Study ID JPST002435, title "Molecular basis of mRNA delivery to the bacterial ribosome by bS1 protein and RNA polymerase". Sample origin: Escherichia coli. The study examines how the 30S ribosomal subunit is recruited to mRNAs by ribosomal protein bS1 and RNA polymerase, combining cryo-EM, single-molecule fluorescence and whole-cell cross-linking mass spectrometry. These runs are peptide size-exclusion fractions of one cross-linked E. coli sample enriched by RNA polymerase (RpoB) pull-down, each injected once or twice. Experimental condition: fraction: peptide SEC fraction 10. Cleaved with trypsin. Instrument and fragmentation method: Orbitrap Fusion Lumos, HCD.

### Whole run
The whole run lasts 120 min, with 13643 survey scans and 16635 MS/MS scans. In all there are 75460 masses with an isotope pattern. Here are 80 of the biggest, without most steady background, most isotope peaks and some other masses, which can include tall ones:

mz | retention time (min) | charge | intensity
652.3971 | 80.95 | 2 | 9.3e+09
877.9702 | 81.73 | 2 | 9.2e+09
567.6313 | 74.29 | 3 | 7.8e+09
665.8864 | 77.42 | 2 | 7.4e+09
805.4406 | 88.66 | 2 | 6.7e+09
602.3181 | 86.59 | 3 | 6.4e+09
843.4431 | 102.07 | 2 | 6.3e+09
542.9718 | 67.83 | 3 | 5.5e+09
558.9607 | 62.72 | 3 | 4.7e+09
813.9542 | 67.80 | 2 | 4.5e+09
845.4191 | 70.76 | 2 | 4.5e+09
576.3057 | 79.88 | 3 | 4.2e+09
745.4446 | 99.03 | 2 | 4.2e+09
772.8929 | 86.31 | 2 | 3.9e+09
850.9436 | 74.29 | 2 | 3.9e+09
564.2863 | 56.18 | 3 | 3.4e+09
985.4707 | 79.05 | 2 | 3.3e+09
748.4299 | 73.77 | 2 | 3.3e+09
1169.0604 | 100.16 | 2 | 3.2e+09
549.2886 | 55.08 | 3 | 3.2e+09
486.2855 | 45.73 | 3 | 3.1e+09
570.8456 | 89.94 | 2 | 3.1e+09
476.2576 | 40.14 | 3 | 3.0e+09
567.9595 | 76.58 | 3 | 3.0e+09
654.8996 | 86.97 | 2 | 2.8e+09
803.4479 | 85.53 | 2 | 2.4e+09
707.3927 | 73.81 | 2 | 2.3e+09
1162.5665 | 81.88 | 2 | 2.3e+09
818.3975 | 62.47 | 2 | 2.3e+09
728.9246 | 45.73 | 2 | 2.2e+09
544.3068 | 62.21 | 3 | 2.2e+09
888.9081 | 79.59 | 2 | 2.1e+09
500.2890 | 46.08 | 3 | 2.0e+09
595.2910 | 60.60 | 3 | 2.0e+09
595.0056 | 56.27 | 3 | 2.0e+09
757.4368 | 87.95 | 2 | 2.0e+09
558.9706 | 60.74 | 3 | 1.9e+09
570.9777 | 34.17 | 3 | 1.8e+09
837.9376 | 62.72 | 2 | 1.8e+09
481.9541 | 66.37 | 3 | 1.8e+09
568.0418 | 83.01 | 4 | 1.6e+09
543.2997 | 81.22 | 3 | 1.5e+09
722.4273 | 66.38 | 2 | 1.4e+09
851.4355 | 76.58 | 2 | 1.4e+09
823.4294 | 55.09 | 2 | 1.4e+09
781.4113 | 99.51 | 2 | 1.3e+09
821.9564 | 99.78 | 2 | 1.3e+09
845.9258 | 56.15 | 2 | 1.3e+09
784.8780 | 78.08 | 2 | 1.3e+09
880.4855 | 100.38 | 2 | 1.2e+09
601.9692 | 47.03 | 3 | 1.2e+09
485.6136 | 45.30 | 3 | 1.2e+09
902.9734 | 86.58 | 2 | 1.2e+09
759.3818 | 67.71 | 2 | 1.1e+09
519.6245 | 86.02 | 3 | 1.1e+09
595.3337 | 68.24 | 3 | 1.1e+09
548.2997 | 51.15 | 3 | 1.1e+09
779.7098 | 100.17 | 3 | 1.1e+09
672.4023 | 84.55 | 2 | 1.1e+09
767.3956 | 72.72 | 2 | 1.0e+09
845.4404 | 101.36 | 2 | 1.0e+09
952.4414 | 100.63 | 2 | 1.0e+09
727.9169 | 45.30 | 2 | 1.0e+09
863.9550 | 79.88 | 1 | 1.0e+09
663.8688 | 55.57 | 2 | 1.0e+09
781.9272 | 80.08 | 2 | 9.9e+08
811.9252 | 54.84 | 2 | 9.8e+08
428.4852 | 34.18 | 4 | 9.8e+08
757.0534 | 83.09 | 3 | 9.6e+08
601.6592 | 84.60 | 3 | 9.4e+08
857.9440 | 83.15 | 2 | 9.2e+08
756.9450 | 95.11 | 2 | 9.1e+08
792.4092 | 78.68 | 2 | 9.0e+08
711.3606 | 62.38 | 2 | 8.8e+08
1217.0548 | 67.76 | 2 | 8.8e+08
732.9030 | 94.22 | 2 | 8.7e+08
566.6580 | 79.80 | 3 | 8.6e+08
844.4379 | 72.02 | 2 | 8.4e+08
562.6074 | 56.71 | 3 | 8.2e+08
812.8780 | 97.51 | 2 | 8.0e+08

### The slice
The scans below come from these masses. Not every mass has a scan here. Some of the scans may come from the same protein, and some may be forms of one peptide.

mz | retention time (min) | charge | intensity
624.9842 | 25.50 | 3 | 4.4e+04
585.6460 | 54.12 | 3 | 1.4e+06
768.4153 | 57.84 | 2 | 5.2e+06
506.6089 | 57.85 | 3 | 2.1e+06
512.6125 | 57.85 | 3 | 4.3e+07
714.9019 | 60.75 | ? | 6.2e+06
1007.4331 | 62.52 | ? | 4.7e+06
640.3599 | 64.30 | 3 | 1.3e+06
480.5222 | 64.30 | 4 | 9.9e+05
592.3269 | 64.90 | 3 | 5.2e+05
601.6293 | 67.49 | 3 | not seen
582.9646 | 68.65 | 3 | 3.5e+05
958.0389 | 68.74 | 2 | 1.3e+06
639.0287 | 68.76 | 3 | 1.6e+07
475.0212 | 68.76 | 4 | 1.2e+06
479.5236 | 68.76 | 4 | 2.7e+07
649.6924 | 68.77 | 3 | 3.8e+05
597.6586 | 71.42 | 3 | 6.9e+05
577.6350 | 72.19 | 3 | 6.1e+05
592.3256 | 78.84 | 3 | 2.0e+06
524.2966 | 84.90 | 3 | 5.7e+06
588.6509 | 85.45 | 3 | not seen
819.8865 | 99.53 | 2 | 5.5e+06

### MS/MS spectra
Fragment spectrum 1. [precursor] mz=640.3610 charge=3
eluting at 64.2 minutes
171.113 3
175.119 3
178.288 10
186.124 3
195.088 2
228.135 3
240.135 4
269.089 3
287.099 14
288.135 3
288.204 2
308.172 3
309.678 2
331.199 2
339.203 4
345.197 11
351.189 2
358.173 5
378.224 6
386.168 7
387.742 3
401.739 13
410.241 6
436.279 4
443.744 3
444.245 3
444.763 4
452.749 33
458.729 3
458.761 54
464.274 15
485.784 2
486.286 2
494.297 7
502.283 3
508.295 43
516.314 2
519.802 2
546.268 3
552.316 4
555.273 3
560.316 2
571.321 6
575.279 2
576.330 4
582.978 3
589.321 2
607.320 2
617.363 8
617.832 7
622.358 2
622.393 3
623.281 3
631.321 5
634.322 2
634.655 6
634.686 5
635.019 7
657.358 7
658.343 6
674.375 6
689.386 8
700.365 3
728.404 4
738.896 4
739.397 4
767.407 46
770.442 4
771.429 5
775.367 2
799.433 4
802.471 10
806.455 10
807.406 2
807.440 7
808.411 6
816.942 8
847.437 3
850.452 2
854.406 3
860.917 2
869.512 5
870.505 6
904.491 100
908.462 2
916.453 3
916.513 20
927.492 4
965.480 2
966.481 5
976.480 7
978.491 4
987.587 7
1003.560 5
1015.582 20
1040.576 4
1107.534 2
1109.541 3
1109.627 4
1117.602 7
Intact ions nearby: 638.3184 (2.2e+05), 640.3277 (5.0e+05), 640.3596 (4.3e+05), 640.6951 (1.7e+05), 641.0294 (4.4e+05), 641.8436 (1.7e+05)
Identified fragments:
- y1 +R, 175.119
- y4 +ELV, 516.314
- y5 +T, 617.363
- y6 +W(+3.99), 807.440
- y7 +P, 904.491
- y7^2, 452.749
- y8 +V, 1003.560
- y8^2, 502.283
- y9 +N, 1117.602
- y13^2, 728.404
- b3 +RGH, 351.189
- b4 +I, 464.274
- b6^2 +PG, 309.678
- b7 +A, 689.386
- b7^2, 345.197
- b8 +L, 802.471
- b8^2, 401.739
- b9 +N, 916.513
- b9^2, 458.761
- b10 +V, 1015.582
- b10^2, 508.295
- y7-H2O^2, 443.744
- a4, 436.279
- a10, 987.587
- parent-NH3^3, 634.686
- internal-GH, 195.088
- internal-LN, 228.135
- internal-PW(+3.99), 288.135
- internal-GHI, 308.172
- internal-IPGA, 339.203
- internal-PGALNV, 552.316
- y7-H2O^2 13C, 444.245
- parent-NH3^3 13C, 635.019
Proposed sequence: RGHIPGALNVPW(+3.99)TELVR
Chance of being right: 0.90
Protein: 3-mercaptopyruvate sulfurtransferase (sseA, P58388)

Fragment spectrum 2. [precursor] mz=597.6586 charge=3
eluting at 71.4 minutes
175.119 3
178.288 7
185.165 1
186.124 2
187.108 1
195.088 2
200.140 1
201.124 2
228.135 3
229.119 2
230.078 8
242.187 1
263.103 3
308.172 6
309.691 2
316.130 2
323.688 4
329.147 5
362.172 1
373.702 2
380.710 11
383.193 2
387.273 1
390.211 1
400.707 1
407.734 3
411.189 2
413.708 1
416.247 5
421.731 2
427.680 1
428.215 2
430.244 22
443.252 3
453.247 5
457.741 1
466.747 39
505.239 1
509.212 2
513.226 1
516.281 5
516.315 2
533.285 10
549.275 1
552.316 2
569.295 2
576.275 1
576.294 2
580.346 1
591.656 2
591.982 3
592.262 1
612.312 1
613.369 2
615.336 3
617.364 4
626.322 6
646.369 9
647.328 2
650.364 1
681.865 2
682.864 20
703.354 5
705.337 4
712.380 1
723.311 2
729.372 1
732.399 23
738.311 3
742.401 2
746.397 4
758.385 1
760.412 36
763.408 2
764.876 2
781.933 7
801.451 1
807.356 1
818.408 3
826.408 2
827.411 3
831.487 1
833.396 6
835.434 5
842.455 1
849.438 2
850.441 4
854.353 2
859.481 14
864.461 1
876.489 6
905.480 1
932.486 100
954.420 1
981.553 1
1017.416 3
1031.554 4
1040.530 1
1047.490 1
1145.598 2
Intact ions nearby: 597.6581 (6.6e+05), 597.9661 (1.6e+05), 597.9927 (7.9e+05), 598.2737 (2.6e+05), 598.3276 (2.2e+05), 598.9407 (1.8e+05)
Relative to scan 1, this peptide measures about 128.11 Da lighter. Recurring here: that scan's y1, y4 and y5.
Identified fragments:
- y1 +R, 175.119
- y3 +LV, 387.273
- y4 +E, 516.315
- y5 +T, 617.364
- y6 +W(+31.99), 835.434
- y7 +P, 932.486
- y7^2, 466.747
- y8 +V, 1031.554
- y8^2, 516.281
- y9 +N, 1145.598
- y13^2, 742.401
- b2 +GH, 195.088
- b3 +I, 308.172
- b6 +PGA, 533.285
- b7 +L, 646.369
- b7^2, 323.688
- b8 +N, 760.412
- b8^2, 380.710
- b9 +V, 859.481
- b9^2, 430.244
- y6-NH3, 818.408
- y7-H2O^2, 457.741
- b9-NH3, 842.455
- b9-NH3^2, 421.731
- a9, 831.487
- parent-H2O^3, 591.656
- parent-NH3^3, 591.982
- internal-LN-CO, 200.140
- internal-LN, 228.135
- internal-PW(+31.99), 316.130
- internal-TELV, 443.252
- internal-PGALN, 453.247
- internal-PGALNV, 552.316
Proposed sequence: GHIPGALNVPW(+31.99)TELVR
Chance of being right: 0.90
Protein: 3-mercaptopyruvate sulfurtransferase (sseA, P58388)

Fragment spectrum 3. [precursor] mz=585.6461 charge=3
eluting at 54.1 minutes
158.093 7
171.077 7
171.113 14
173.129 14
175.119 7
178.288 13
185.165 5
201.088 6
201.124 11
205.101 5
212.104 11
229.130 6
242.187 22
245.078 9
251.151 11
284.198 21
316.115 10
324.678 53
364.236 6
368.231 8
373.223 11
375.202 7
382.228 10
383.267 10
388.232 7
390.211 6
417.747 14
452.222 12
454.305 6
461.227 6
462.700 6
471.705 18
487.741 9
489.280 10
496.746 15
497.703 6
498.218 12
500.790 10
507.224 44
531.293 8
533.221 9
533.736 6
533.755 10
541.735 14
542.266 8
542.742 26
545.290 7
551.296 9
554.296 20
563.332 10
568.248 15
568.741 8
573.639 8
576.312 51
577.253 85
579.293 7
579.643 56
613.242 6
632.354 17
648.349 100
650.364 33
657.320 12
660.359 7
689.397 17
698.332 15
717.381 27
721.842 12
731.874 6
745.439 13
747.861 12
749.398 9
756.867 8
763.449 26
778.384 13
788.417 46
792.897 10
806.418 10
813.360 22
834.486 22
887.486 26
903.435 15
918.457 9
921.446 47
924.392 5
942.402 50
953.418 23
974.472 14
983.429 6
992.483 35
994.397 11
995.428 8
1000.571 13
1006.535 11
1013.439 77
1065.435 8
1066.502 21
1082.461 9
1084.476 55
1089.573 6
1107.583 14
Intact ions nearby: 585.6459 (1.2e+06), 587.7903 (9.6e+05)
Identified fragments:
- y1 +R, 175.119
- y3 +VN, 388.232
- y4 +Y, 551.296
- y5 +P, 648.349
- y5^2, 324.678
- y6 +T, 749.398
- y6^2, 375.202
- y7 +G, 806.418
- y8 +N(+0.98), 921.446
- y8^2, 461.227
- y9 +A, 992.483
- y9^2, 496.746
- b2 +LH, 251.151
- b3 +L, 364.236
- b5 +AQ, 563.332
- b6 +S, 650.364
- b7 +L, 763.449
- b7^2, 382.228
- b8 +A, 834.486
- b8^2, 417.747
- b10 +N(+0.98)G, 1006.535
- b11 +T, 1107.583
- b11^2, 554.296
- y1-NH3, 158.093
- y8-H2O, 903.435
- y8-H2O^2, 452.222
- y9-H2O, 974.472
- y9-H2O^2, 487.741
- b6-H2O, 632.354
- b7-H2O, 745.439
- b7-H2O^2, 373.223
- b11-H2O, 1089.573
- b11-H2O^2, 545.290
- parent-H2O^3, 579.643
- internal-SL-CO, 173.129
- internal-SL, 201.124
Proposed sequence: LHLAQSLAN(+0.98)GTPYVNR
Chance of being right: 0.99
Protein: HTH-type transcriptional regulator HexR (hexR, P46118)

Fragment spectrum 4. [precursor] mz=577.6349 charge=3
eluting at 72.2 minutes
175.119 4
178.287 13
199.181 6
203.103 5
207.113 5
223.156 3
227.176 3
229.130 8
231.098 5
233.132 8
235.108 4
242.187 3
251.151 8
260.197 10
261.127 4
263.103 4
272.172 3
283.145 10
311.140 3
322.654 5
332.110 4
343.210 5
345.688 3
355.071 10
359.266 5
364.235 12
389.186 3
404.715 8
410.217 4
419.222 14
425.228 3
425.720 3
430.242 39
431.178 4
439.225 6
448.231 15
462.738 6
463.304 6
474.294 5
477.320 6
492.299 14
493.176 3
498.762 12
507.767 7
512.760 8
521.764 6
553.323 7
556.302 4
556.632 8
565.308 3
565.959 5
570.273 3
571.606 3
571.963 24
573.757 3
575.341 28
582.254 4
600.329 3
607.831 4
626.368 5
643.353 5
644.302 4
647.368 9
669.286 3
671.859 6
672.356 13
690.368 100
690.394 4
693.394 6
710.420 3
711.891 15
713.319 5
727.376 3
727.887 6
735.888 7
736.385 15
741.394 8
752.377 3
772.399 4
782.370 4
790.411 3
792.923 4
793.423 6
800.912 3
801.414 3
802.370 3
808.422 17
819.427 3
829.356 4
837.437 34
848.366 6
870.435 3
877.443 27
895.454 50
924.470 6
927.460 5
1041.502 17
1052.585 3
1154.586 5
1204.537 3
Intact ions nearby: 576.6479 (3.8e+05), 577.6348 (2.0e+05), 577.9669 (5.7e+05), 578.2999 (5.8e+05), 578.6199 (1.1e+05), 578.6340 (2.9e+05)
Identified fragments:
- y1 +R, 175.119
- y2 +P, 272.172
- y3 +A, 343.210
- y4 +S, 430.242
- y6 +LF, 690.394
- b2 +HL, 251.151
- b3 +I, 364.235
- b4 +V, 463.304
- b5 +Y, 626.368
- b6 +D, 741.394
- b7 +E, 870.435
- b8 +G, 927.460
- b9 +N, 1041.502
- b10 +L, 1154.586
- y4-NH3^2, 207.113
- a2, 223.156
- parent-NH3^3, 571.963
Proposed sequence: HLIVYDEGNLFSAPR
Chance of being right: 0.99
Protein: 3-mercaptopyruvate sulfurtransferase (sseA, P58388)
Probable second peptide in the scan: IIHLTDDSFDTDVLK, charge 3, m/z 577.97; its peaks: b2 227.176, y2 260.197, y3 359.266, y4 474.294, b4 477.320, y5 575.341, y6 690.368, b6 693.394, b7 808.422, y7 837.437, b8 895.454, y8 924.470

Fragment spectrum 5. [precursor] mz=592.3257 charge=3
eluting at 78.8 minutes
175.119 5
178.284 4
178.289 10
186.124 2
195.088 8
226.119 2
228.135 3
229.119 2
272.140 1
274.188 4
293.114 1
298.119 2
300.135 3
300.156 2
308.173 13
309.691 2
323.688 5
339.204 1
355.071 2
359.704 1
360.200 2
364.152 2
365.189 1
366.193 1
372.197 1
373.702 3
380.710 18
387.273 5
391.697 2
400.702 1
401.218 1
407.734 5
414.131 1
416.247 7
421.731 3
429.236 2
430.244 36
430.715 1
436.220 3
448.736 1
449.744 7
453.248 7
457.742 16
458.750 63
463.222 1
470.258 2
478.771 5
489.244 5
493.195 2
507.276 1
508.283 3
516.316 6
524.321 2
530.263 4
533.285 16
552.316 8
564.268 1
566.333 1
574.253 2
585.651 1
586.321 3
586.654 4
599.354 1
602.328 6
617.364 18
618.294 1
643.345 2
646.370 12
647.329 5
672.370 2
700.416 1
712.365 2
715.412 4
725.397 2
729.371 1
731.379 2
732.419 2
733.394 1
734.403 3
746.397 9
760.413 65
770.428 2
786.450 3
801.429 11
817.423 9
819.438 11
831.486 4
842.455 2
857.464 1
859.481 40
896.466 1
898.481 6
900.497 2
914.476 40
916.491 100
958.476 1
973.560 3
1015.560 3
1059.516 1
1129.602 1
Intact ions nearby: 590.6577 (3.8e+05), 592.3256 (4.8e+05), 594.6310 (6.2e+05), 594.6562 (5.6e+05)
Against scan 2, this peptide measures about 16.00 Da lighter. The peaks in common include that scan's b8, b8^2, b9, b9^2, y1, y3, y4 and y5. Shifted by that mass, divided by the ion's charge: scan 2's y6 to 819.438, y7 to 916.491, y7^2 to 458.750, y8 to 1015.560, y8^2 to 508.283.
Identified fragments:
- y1 +R, 175.119
- y2 +V, 274.188
- y3 +L, 387.273
- y4 +E, 516.316
- y5 +T, 617.364
- y6 +W(+15.99), 819.438
- y7 +P, 916.491
- y7^2, 458.750
- y8 +V, 1015.560
- y8^2, 508.283
- y9 +N, 1129.602
- y13^2, 734.403
- b2 +GH, 195.088
- b3 +I, 308.173
- b6 +PGA, 533.285
- b7 +L, 646.370
- b7^2, 323.688
- b8 +N, 760.413
- b8^2, 380.710
- b9 +V, 859.481
- b9^2, 430.244
- b10^2 +P, 478.771
- y5-H2O, 599.354
- y6-H2O, 801.429
- y6-H2O^2, 401.218
- y7-H2O, 898.481
- y7-H2O^2, 449.744
- y13-H2O^2, 725.397
- b8-NH3^2, 372.197
- b9-NH3, 842.455
- b9-NH3^2, 421.731
- b10-NH3^2, 470.258
- a8, 732.419
- a9, 831.486
- parent-H2O^3, 586.321
- parent-NH3^3, 586.654
- internal-PGA, 226.119
- internal-LN, 228.135
- internal-PW(+15.99)-CO, 272.140
- internal-PW(+15.99), 300.135
- internal-IPGA, 339.204
- internal-PGALN, 453.248
- internal-PGALNV, 552.316
Proposed sequence: GHIPGALNVPW(+15.99)TELVR
Chance of being right: 0.90
Protein: 3-mercaptopyruvate sulfurtransferase (sseA, P58388)

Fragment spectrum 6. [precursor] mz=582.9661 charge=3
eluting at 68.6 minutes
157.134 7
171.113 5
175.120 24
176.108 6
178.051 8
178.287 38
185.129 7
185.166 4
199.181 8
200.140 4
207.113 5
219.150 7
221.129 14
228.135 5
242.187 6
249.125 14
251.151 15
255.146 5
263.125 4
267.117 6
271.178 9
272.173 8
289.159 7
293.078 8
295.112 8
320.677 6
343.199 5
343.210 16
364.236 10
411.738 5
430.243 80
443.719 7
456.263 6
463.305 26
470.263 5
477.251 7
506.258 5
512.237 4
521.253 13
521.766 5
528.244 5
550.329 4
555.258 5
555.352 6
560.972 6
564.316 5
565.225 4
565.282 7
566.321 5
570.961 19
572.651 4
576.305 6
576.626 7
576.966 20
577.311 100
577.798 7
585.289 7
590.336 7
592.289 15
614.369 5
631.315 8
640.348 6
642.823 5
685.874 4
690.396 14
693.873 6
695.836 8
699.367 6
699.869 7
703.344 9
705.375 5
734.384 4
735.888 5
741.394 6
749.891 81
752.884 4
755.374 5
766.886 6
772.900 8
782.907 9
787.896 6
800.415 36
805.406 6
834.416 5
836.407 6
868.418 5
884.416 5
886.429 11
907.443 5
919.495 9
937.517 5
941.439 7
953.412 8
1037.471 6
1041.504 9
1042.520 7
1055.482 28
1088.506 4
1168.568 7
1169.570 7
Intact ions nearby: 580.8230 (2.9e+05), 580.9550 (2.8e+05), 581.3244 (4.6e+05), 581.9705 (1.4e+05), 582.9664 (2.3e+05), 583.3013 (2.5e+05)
Identified fragments: no ion series assigned
Proposed sequence: unknown

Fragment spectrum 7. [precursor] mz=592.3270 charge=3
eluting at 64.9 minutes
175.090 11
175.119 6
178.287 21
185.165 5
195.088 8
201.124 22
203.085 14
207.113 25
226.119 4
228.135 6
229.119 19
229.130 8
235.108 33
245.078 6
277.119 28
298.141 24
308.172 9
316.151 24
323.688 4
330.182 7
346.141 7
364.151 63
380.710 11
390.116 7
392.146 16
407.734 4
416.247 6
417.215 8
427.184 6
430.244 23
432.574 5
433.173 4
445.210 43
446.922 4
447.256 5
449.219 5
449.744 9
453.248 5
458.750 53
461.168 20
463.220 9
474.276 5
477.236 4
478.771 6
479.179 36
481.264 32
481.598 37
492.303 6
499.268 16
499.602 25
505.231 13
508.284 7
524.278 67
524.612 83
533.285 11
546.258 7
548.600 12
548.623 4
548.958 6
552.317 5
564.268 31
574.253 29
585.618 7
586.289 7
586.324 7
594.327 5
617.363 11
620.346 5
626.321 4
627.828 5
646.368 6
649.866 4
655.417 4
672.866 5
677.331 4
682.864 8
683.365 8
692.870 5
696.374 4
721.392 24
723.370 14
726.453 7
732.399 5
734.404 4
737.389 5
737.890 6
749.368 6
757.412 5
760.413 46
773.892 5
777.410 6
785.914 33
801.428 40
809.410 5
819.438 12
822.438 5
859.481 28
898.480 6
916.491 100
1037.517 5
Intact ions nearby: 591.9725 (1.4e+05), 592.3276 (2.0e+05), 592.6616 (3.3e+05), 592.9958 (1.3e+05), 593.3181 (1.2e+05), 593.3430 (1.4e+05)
Same precursor as scan 5, but 14 min earlier. Shared peaks include that scan's b10^2, y1, y5, y6, y7, y7^2, y8^2 and y13^2.
Identified fragments:
- y1 +R, 175.119
- y5, 617.363
- y6 +W(+15.99), 819.438
- y7 +P, 916.491
- y7^2, 458.750
- y8^2 +V, 508.284
- y13^2, 734.404
- b2 +GH, 195.088
- b3 +I, 308.172
- b6 +PGA, 533.285
- b7 +L, 646.368
- b7^2, 323.688
- b8 +N, 760.413
- b8^2, 380.710
- b9 +V, 859.481
- b9^2, 430.244
- b10^2 +P, 478.771
- y6-H2O, 801.428
- y7-H2O, 898.480
- y7-H2O^2, 449.744
- parent-H2O^3, 586.324
- internal-PGA, 226.119
- internal-W(+15.99)TE, 433.173
- internal-PGALN, 453.248
- internal-W(+15.99)TEL, 546.258
- internal-PGALNV, 552.317
Proposed sequence: GHIPGALNVPW(+15.99)TELVR
Chance of being right: 0.90
Protein: 3-mercaptopyruvate sulfurtransferase (sseA, P58388)

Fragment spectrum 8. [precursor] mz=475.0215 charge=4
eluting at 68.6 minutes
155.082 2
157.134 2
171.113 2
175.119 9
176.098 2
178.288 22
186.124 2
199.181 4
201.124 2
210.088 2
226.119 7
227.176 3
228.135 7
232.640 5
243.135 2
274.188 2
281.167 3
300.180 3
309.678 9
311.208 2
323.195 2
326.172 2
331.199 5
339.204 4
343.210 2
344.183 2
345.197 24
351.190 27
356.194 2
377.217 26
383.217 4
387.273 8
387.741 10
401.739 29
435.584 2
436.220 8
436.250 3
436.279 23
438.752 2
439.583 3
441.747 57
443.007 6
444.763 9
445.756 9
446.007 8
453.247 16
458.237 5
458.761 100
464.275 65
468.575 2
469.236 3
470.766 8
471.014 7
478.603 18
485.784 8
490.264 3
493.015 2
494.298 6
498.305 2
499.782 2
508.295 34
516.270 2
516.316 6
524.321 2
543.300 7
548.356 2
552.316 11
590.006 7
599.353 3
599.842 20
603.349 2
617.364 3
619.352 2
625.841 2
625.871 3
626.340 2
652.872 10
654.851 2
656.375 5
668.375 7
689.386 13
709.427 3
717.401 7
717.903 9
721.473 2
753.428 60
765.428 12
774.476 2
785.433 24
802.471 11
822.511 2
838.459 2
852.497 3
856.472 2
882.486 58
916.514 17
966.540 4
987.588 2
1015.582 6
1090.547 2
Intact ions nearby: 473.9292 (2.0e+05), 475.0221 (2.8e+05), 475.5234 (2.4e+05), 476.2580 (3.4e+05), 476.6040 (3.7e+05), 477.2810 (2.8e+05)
Compared with scan 1, this peptide measures about 22.00 Da lighter. The peaks in common include scan 1's b8, b8^2, b9, b9^2, b10, b10^2, y1 and y4. Moved by the same mass, divided by the ion's charge: that scan's y6 to 785.433, y7 to 882.486, y7^2 to 441.747, y13^2 to 717.401.
Identified fragments:
- y1 +R, 175.119
- y2 +V, 274.188
- y3 +L, 387.273
- y4 +E, 516.316
- y5 +T(-18.01), 599.353
- y5^2, 300.180
- y6 +W, 785.433
- y7 +P, 882.486
- y7^2, 441.747
- y13^2, 717.401
- b3 +RGH, 351.190
- b3^2, 176.098
- b4 +I, 464.275
- b4^2, 232.640
- b5^2 +P, 281.167
- b6^2 +G, 309.678
- b7 +A, 689.386
- b7^2, 345.197
- b8 +L, 802.471
- b8^2, 401.739
- b9 +N, 916.514
- b9^2, 458.761
- b10 +V, 1015.582
- b10^2, 508.295
- y4-H2O, 498.305
- y14-NH3^2, 765.428
- b10-NH3^2, 499.782
- a3, 323.195
- a4, 436.279
- a8, 774.476
- a10, 987.588
- parent-NH3^4, 470.766
- internal-PG, 155.082
- internal-PGA, 226.119
- internal-LN, 228.135
- internal-EL, 243.135
- internal-T(-18.01)EL, 326.172
- internal-IPGA, 339.204
- internal-GALN, 356.194
- internal-PGALN, 453.247
- internal-PGALNV, 552.316
- parent-NH3^4 13C, 471.014
- y13^2 13C, 717.903
Proposed sequence: RGHIPGALNVPWT(-18.01)ELVR
Chance of being right: 0.85
Protein: 3-mercaptopyruvate sulfurtransferase (sseA, P58388)

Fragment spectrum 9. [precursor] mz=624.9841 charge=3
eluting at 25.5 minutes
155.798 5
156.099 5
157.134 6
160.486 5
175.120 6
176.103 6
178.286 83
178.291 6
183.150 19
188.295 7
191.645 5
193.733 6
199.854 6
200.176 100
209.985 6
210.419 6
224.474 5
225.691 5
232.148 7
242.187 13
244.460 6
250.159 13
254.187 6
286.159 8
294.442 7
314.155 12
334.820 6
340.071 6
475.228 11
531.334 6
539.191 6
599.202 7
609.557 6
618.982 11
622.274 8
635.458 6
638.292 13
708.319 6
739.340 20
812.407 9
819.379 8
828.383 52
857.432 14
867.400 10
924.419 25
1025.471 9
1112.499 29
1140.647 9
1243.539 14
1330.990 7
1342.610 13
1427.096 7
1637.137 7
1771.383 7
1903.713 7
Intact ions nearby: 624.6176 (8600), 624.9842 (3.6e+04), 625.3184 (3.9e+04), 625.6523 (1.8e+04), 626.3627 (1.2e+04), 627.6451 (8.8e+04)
Identified fragments:
- y1 +R, 175.120
- y4 +NAD, 475.228
- y5 +Y, 638.292
- y6 +T, 739.340
- y7 +Q, 867.400
- y8 +G, 924.419
- y9 +T, 1025.471
- y10 +S, 1112.499
- y11 +M, 1243.539
- y11^2, 622.274
- y12 +V, 1342.610
Proposed sequence: GDKVKVMSTGQTYNADR at M+3
Chance of being right: 0.99
Protein: Elongation factor 4 (lepA, P60787)

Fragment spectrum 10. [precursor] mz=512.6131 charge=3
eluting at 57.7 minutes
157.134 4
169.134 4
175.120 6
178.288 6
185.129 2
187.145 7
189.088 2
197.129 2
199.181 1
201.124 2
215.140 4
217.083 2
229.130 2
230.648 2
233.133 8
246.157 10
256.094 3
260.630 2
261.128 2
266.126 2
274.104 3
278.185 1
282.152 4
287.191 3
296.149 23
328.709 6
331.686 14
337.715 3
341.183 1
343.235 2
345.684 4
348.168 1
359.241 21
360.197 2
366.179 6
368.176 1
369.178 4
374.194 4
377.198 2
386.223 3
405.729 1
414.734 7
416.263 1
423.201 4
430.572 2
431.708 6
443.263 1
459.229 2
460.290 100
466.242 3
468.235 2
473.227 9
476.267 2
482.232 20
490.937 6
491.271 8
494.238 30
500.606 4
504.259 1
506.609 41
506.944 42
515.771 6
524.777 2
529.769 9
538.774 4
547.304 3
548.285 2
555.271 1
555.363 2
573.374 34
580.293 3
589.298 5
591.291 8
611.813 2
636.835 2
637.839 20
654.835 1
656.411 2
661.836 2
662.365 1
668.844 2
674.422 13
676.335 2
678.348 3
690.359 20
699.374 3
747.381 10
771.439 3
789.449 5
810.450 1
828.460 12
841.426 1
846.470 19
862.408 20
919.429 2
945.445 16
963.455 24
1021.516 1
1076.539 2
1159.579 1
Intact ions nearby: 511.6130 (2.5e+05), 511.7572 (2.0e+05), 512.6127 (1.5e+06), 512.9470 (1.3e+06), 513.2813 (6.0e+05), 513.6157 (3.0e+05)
Identified fragments:
- y1 +R, 175.120
- y2 +A, 246.157
- y3 +L, 359.241
- y4 +T, 460.290
- y4^2, 230.648
- y5 +L, 573.374
- y5^2, 287.191
- y6 +T, 674.422
- y6^2, 337.715
- y7 +D, 789.449
- y8 +G, 846.470
- b3 +DIH, 366.179
- b4 +G, 423.201
- b5 +A, 494.238
- b6 +P, 591.291
- b6^2, 296.149
- b7 +V, 690.359
- b7^2, 345.684
- b8 +G, 747.381
- b8^2, 374.194
- b9 +D, 862.408
- b9^2, 431.708
- b10 +T, 963.455
- b10^2, 482.232
- b11 +L, 1076.539
- b11^2, 538.774
- b12^2 +T, 589.298
- y2-NH3, 229.130
- y4-NH3, 443.263
- y5-H2O, 555.363
- y5-H2O^2, 278.185
- y6-H2O, 656.411
- y6-H2O^2, 328.709
- y7-H2O, 771.439
- y7-H2O^2, 386.223
- y8-H2O, 828.460
- y8-H2O^2, 414.734
- b3-H2O, 348.168
- b10-H2O, 945.445
- b10-H2O^2, 473.227
- b11-H2O^2, 529.769
- b12-H2O, 1159.579
- b12-H2O^2, 580.293
- b13-H2O^2, 636.835
- a2, 201.124
- a5, 466.242
- a7, 662.365
- parent-H2O^3, 506.609
- internal-LA-CO, 157.134
- internal-PV-CO, 169.134
- internal-LA, 185.129
- internal-TL-CO, 187.145
- internal-DT-CO, 189.088
- internal-PV, 197.129
- internal-TL, 215.140
- internal-DT, 217.083
- internal-GDT-H2O, 256.094
- internal-HGA, 266.126
- internal-GDT, 274.104
- internal-PVGD, 369.178
- parent-H2O^3 13C, 506.944
Proposed sequence: DIHGAPVGDTLTLAR
Chance of being right: 0.99
Protein: Elongation factor 4 (lepA, P60787)

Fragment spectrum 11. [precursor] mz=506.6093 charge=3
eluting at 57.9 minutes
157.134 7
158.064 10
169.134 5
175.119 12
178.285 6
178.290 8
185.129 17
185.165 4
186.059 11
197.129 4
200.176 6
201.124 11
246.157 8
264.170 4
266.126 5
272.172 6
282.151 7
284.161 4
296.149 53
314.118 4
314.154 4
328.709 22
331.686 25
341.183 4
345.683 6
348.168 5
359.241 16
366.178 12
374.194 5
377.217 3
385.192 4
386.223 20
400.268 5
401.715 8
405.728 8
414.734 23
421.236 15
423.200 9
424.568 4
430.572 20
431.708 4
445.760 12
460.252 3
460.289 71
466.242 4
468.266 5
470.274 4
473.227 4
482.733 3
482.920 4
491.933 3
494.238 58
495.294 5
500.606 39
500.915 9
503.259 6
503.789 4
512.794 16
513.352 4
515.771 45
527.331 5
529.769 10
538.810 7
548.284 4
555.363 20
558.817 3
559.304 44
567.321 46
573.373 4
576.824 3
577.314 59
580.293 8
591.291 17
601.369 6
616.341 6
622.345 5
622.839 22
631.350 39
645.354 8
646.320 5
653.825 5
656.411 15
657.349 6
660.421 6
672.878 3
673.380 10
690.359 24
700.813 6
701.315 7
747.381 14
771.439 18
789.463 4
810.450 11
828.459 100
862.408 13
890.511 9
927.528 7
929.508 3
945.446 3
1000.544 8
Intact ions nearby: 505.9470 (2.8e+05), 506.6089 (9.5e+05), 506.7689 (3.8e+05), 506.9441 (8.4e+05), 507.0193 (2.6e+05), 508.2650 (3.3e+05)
Relative to scan 10, this peptide measures about 18.01 Da lighter. Shared peaks include that scan's b8^2, b9, b9^2, y1, y2, y3, y4 and y5. Shifted by that mass, divided by the ion's charge: that scan's b10 to 945.446, b10^2 to 473.227, b11^2 to 529.769, b12^2 to 580.293, y6 to 656.411.
Identified fragments:
- y1 +R, 175.119
- y2 +A, 246.157
- y3 +L, 359.241
- y4 +T, 460.289
- y5 +L, 573.373
- y6 +T(-18.01), 656.411
- y6^2, 328.709
- y7 +D, 771.439
- y7^2, 386.223
- y8 +G, 828.459
- y8^2, 414.734
- y9 +V, 927.528
- y10^2 +P, 512.794
- y12^2 +GA, 576.824
- y13^2 +H, 645.354
- y13^3, 430.572
- y14^3 +I, 468.266
- b3 +DIH, 366.178
- b4 +G, 423.200
- b5 +A, 494.238
- b6 +P, 591.291
- b6^2, 296.149
- b7 +V, 690.359
- b7^2, 345.683
- b8 +G, 747.381
- b8^2, 374.194
- b9 +D, 862.408
- b9^2, 431.708
- b10 +T(-18.01), 945.446
- b10^2, 473.227
- b11^2 +L, 529.769
- b12^2 +T, 580.293
- y5-H2O, 555.363
- y7-H2O^2, 377.217
- y8-H2O, 810.450
- y8-H2O^2, 405.728
- y10-H2O^2, 503.789
- b3-H2O, 348.168
- a2, 201.124
- a5, 466.242
- parent-H2O^3, 500.606
- internal-LA-CO, 157.134
- internal-PV-CO, 169.134
- internal-LA, 185.129
- internal-PV, 197.129
- internal-HGA, 266.126
Proposed sequence: DIHGAPVGDT(-18.01)LTLAR
Chance of being right: 0.90
Protein: Elongation factor 4 (lepA, P60787)

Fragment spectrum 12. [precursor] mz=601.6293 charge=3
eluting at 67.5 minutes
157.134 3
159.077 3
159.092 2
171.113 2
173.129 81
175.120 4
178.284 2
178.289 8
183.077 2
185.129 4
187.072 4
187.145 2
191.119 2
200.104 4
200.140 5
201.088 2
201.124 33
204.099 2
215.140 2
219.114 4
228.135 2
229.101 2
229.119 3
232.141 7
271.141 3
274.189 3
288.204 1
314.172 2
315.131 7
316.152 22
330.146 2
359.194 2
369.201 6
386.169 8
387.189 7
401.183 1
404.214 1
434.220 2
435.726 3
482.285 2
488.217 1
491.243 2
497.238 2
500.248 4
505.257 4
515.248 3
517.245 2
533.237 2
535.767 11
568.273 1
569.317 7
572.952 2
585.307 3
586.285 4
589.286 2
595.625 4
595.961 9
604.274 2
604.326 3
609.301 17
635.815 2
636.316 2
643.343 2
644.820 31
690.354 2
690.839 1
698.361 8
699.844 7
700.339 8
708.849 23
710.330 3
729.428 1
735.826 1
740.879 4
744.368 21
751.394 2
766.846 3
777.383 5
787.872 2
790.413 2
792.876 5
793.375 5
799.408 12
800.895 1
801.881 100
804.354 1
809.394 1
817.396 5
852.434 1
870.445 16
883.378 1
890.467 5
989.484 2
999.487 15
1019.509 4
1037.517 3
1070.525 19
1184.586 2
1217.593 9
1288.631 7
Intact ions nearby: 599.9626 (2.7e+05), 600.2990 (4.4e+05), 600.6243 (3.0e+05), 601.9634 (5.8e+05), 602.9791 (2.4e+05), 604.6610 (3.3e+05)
Identified fragments:
- y1 +R, 175.120
- y2 +G, 232.141
- y3 +H, 369.201
- y4 +L, 482.285
- y5 +S, 569.317
- y6 +E, 698.361
- y7 +T, 799.408
- y8 +A, 870.445
- y8^2, 435.726
- y9 +E, 999.487
- y9^2, 500.248
- y10 +A, 1070.525
- y10^2, 535.767
- y11 +F, 1217.593
- y11^2, 609.301
- y12 +A, 1288.631
- y12^2, 644.820
- y13^2 +Q, 708.849
- y14^2 +A, 744.368
- y15^2 +D, 801.881
- b2 +SL, 201.124
- b3 +D, 316.152
- b4 +A, 387.189
- b5 +Q, 515.248
- b6 +A, 586.285
- y8-H2O, 852.434
- y9-H2O^2, 491.243
- y12-H2O^2, 635.815
- y13-H2O^2, 699.844
- y13-NH3^2, 700.339
- y15-H2O^2, 792.876
- y15-NH3^2, 793.375
- b5-H2O, 497.238
- b6-H2O, 568.273
- a2, 173.129
- a4, 359.194
- parent-H2O^3, 595.625
- internal-DA-CO, 159.077
- internal-AE-H2O, 183.077
- internal-DA, 187.072
- internal-AF-CO, 191.119
- internal-AQ, 200.104
- internal-AE, 201.088
- internal-AF, 219.114
- internal-LD, 229.119
- internal-AQA, 271.141
- internal-DAQ, 315.131
- internal-DAQA, 386.169
- y12-H2O^2 13C, 636.316
Proposed sequence: SLDAQAFAEATESLHGR
Chance of being right: 0.99
Protein: Negative modulator of initiation of replication (seqA, P0AFY8)

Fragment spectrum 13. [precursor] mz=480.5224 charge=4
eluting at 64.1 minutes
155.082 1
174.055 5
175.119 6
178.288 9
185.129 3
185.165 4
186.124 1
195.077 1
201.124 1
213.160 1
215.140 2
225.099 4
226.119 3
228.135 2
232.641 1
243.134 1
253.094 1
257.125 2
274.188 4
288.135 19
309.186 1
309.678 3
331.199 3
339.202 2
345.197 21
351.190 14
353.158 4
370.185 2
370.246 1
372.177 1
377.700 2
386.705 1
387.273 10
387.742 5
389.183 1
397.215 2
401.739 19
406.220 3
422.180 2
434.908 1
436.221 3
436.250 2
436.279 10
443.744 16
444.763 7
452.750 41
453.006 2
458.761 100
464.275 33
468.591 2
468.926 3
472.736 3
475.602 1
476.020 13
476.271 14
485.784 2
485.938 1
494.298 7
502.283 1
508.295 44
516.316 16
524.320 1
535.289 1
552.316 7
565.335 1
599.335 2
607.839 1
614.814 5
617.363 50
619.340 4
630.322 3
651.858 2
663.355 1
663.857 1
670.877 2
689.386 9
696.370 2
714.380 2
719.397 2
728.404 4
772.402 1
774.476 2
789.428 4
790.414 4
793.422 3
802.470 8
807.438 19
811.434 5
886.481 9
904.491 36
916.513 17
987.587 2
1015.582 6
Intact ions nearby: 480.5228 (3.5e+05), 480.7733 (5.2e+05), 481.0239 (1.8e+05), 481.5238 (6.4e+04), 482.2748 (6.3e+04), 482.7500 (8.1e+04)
Same neutral mass as scan 1, at another charge and at about the same time. The peaks in common include that scan's y1, y4, y5, y6, y7, y7^2, y8^2 and y13^2.
Identified fragments:
- y1 +R, 175.119
- y2 +V, 274.188
- y3 +L, 387.273
- y4 +E, 516.316
- y5 +T, 617.363
- y5^2, 309.186
- y6 +W(+3.99), 807.438
- y7 +P, 904.491
- y7^2, 452.750
- y8^2 +V, 502.283
- y13^2, 728.404
- b3 +RGH, 351.190
- b4 +I, 464.275
- b4^2, 232.641
- b6^2 +PG, 309.678
- b7 +A, 689.386
- b7^2, 345.197
- b8 +L, 802.470
- b8^2, 401.739
- b9 +N, 916.513
- b9^2, 458.761
- b10 +V, 1015.582
- b10^2, 508.295
- b10^3, 339.202
- b12^2 +PW(+3.99), 651.858
- b12^3, 434.908
- b13^3 +T, 468.591
- y3-NH3, 370.246
- y6-H2O, 789.428
- y6-NH3, 790.414
- y7-H2O, 886.481
- y7-H2O^2, 443.744
- y12-H2O^2, 670.877
- y13-H2O^2, 719.397
- a4, 436.279
- a8, 774.476
- a10, 987.587
- parent-H2O^4, 476.020
- parent-NH3^4, 476.271
- internal-PG, 155.082
- internal-AL, 185.129
- internal-LV-CO, 185.165
- internal-LV, 213.160
- internal-EL-CO, 215.140
- internal-PGA, 226.119
- internal-LN, 228.135
- internal-EL, 243.134
- internal-PW(+3.99), 288.135
- internal-PW(+3.99)T, 389.183
- internal-PGALNV, 552.316
- b13^3 13C, 468.926
Proposed sequence: RGHIPGALNVPW(+3.99)TELVR
Chance of being right: 0.90
Protein: 3-mercaptopyruvate sulfurtransferase (sseA, P58388)

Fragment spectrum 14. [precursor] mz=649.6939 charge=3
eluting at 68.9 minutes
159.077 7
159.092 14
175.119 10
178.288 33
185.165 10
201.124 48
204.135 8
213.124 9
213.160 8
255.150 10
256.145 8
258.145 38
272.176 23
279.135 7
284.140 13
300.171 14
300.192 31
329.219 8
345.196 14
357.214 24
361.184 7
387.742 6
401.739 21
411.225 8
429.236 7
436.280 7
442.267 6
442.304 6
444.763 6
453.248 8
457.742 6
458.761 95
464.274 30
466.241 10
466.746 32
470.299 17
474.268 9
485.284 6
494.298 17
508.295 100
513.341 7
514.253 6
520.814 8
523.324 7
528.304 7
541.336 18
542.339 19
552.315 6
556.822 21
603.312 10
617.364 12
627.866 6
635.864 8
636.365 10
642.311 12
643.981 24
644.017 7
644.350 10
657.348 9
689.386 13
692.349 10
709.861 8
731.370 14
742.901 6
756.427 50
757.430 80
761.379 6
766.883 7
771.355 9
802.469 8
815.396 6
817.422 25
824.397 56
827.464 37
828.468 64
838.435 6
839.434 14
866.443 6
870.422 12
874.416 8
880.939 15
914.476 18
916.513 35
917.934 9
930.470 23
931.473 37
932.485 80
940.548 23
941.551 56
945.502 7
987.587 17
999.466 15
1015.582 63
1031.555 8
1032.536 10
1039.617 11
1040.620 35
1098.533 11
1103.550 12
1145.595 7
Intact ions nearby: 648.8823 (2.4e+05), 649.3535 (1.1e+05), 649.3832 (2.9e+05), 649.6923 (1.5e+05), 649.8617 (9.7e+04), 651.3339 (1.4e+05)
Against scan 2, this peptide measures about 156.11 Da heavier. The peaks in common include scan 2's y1, y5, y7, y7^2, y8 and y9. Shifted by that mass, divided by the ion's charge: scan 2's b3 to 464.274 (b4 here), b6 to 689.386 (b7 here), b7 to 802.469 (b8 here), b7^2 to 401.739 (b8^2 here), b8 to 916.513 (b9 here).
Identified fragments:
- y1 +R, 175.119
- y5, 617.364
- y7 +PW(+31.99), 932.485
- y7^2, 466.746
- y8 +V, 1031.555
- y9 +N, 1145.595
- b4, 464.274
- b7 +PGA, 689.386
- b7^2, 345.196
- b8 +L, 802.469
- b8^2, 401.739
- b9 +N, 916.513
- b9^2, 458.761
- b10 +V, 1015.582
- b10^2, 508.295
- b11^2 +P, 556.822
- y6-H2O, 817.422
- y7-H2O, 914.476
- y7-H2O^2, 457.742
- b12-NH3^2, 657.348
- a4, 436.280
- a10, 987.587
- parent-NH3^3, 644.017
- internal-PGALN, 453.248
- internal-PGALNV, 552.315
- imm. W, 159.092
- parent-NH3^3 13C, 644.350
Proposed sequence: RGHIPGALNVPW(+31.99)TELVR
Chance of being right: 0.90
Protein: 3-mercaptopyruvate sulfurtransferase (sseA, P58388)

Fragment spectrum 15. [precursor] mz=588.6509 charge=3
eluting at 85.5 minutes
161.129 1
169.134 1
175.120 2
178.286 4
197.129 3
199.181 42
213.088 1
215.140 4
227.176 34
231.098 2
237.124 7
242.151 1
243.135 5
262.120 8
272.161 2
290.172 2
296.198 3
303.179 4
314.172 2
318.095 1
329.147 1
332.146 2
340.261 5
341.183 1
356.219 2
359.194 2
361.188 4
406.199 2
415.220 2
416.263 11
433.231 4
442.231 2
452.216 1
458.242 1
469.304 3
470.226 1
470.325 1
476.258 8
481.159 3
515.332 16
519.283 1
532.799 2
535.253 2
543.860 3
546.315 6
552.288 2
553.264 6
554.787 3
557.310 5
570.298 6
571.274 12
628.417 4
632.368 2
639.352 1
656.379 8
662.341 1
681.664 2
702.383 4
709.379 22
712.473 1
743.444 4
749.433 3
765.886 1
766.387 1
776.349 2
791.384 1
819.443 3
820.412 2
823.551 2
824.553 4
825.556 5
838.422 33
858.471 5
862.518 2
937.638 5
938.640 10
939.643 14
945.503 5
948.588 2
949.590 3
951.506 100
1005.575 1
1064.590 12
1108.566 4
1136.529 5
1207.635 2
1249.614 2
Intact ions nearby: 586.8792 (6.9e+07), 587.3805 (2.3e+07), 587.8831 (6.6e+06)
Identified fragments:
- y1 +R, 175.120
- y2 +Q, 303.179
- y3 +L, 416.263
- y4 +V, 515.332
- y5 +I, 628.417
- y6 +D, 743.444
- y7 +D, 858.471
- y8 +S, 945.503
- y9 +Y, 1108.566
- y9^2, 554.787
- y10 +V, 1207.635
- y12^2 +PV, 702.383
- b2 +FN, 262.120
- b3 +V, 361.188
- b4 +P, 458.242
- b5 +V, 557.310
- b6 +V, 656.379
- b7 +Y, 819.443
- b10 +SDD, 1136.529
- b11 +I, 1249.614
- b6-NH3, 639.352
Proposed sequence: FNVPVVYSDDIVLQR
Chance of being right: 0.99
Protein: HTH-type transcriptional regulator HexR (hexR, P46118)

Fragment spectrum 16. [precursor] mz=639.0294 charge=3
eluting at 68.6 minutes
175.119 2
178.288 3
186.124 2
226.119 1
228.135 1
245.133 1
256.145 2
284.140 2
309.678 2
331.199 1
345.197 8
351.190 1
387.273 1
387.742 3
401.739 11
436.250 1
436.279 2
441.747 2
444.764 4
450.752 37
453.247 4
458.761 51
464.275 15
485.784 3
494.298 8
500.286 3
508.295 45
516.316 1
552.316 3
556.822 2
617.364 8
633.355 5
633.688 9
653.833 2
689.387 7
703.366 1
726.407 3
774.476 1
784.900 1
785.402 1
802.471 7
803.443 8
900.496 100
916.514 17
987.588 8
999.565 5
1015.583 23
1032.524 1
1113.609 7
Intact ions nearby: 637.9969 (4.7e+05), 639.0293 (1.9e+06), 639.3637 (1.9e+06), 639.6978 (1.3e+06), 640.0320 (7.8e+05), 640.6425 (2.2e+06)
Relative to scan 13, this peptide measures about 3.99 Da lighter. Recurring here: that scan's b9, b9^2, b10, b10^2, y1, y3, y4 and y5. Shifted by that mass, divided by the ion's charge: that scan's y6 to 803.443, y7 to 900.496, y7^2 to 450.752, y8^2 to 500.286, y13^2 to 726.407.
Identified fragments:
- y1 +R, 175.119
- y3 +LV, 387.273
- y4 +E, 516.316
- y5 +T, 617.364
- y6 +W, 803.443
- y7 +P, 900.496
- y7^2, 450.752
- y8 +V, 999.565
- y8^2, 500.286
- y9 +N, 1113.609
- y13^2, 726.407
- b3 +RGH, 351.190
- b4 +I, 464.275
- b6^2 +PG, 309.678
- b7 +A, 689.387
- b7^2, 345.197
- b8 +L, 802.471
- b8^2, 401.739
- b9 +N, 916.514
- b9^2, 458.761
- b10 +V, 1015.583
- b10^2, 508.295
- b11^2 +P, 556.822
- y7-H2O^2, 441.747
- a4, 436.279
- a8, 774.476
- a10, 987.588
- parent-NH3^3, 633.355
- internal-PGA, 226.119
- internal-LN, 228.135
- internal-PW-CO, 256.145
- internal-PW, 284.140
- internal-PGALN, 453.247
- internal-PGALNV, 552.316
- parent-NH3^3 13C, 633.688
Proposed sequence: RGHIPGALNVPWTELVR
Chance of being right: 0.99
Protein: 3-mercaptopyruvate sulfurtransferase (sseA, P58388)

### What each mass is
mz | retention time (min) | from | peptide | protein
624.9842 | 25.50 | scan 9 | GDKVKVMSTGQTYNADR at M+3 | lepA
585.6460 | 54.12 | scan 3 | LHLAQSLAN(+0.98)GTPYVNR | hexR
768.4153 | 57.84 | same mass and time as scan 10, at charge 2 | DIHGAPVGDTLTLAR | lepA
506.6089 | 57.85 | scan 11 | DIHGAPVGDT(-18.01)LTLAR | lepA
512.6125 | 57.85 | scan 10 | DIHGAPVGDTLTLAR | lepA
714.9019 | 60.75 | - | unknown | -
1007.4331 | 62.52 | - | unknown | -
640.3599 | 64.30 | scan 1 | RGHIPGALNVPW(+3.99)TELVR | sseA
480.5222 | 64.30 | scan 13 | RGHIPGALNVPW(+3.99)TELVR | sseA
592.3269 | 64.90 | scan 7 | GHIPGALNVPW(+15.99)TELVR | sseA
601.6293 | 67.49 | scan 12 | SLDAQAFAEATESLHGR | seqA
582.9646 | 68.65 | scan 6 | unknown | -
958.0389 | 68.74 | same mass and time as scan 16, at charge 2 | RGHIPGALNVPWTELVR | sseA
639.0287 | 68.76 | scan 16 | RGHIPGALNVPWTELVR | sseA
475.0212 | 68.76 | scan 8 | RGHIPGALNVPWT(-18.01)ELVR | sseA
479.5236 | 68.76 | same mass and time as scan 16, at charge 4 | RGHIPGALNVPWTELVR | sseA
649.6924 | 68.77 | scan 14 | RGHIPGALNVPW(+31.99)TELVR | sseA
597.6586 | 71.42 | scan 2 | GHIPGALNVPW(+31.99)TELVR | sseA
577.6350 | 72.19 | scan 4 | HLIVYDEGNLFSAPR | sseA
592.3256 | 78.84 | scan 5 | GHIPGALNVPW(+15.99)TELVR | sseA
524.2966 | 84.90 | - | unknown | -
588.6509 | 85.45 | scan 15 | FNVPVVYSDDIVLQR | hexR
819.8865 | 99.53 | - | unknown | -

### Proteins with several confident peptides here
- Scans 1, 2, 4, 5, 7, 8, 13, 14 and 16: 3 peptides of 3-mercaptopyruvate sulfurtransferase (sseA, P58388). These scans cover residues 89-103 and 193-209 of its 281 residues.
- Scans 3 and 15: 2 peptides of HTH-type transcriptional regulator HexR (hexR, P46118). These scans cover residues 68-83 and 153-167 of its 289 residues.
- Scans 9, 10 and 11: 2 peptides of Elongation factor 4 (lepA, P60787). These scans cover residues 220-236 and 264-278 of its 599 residues.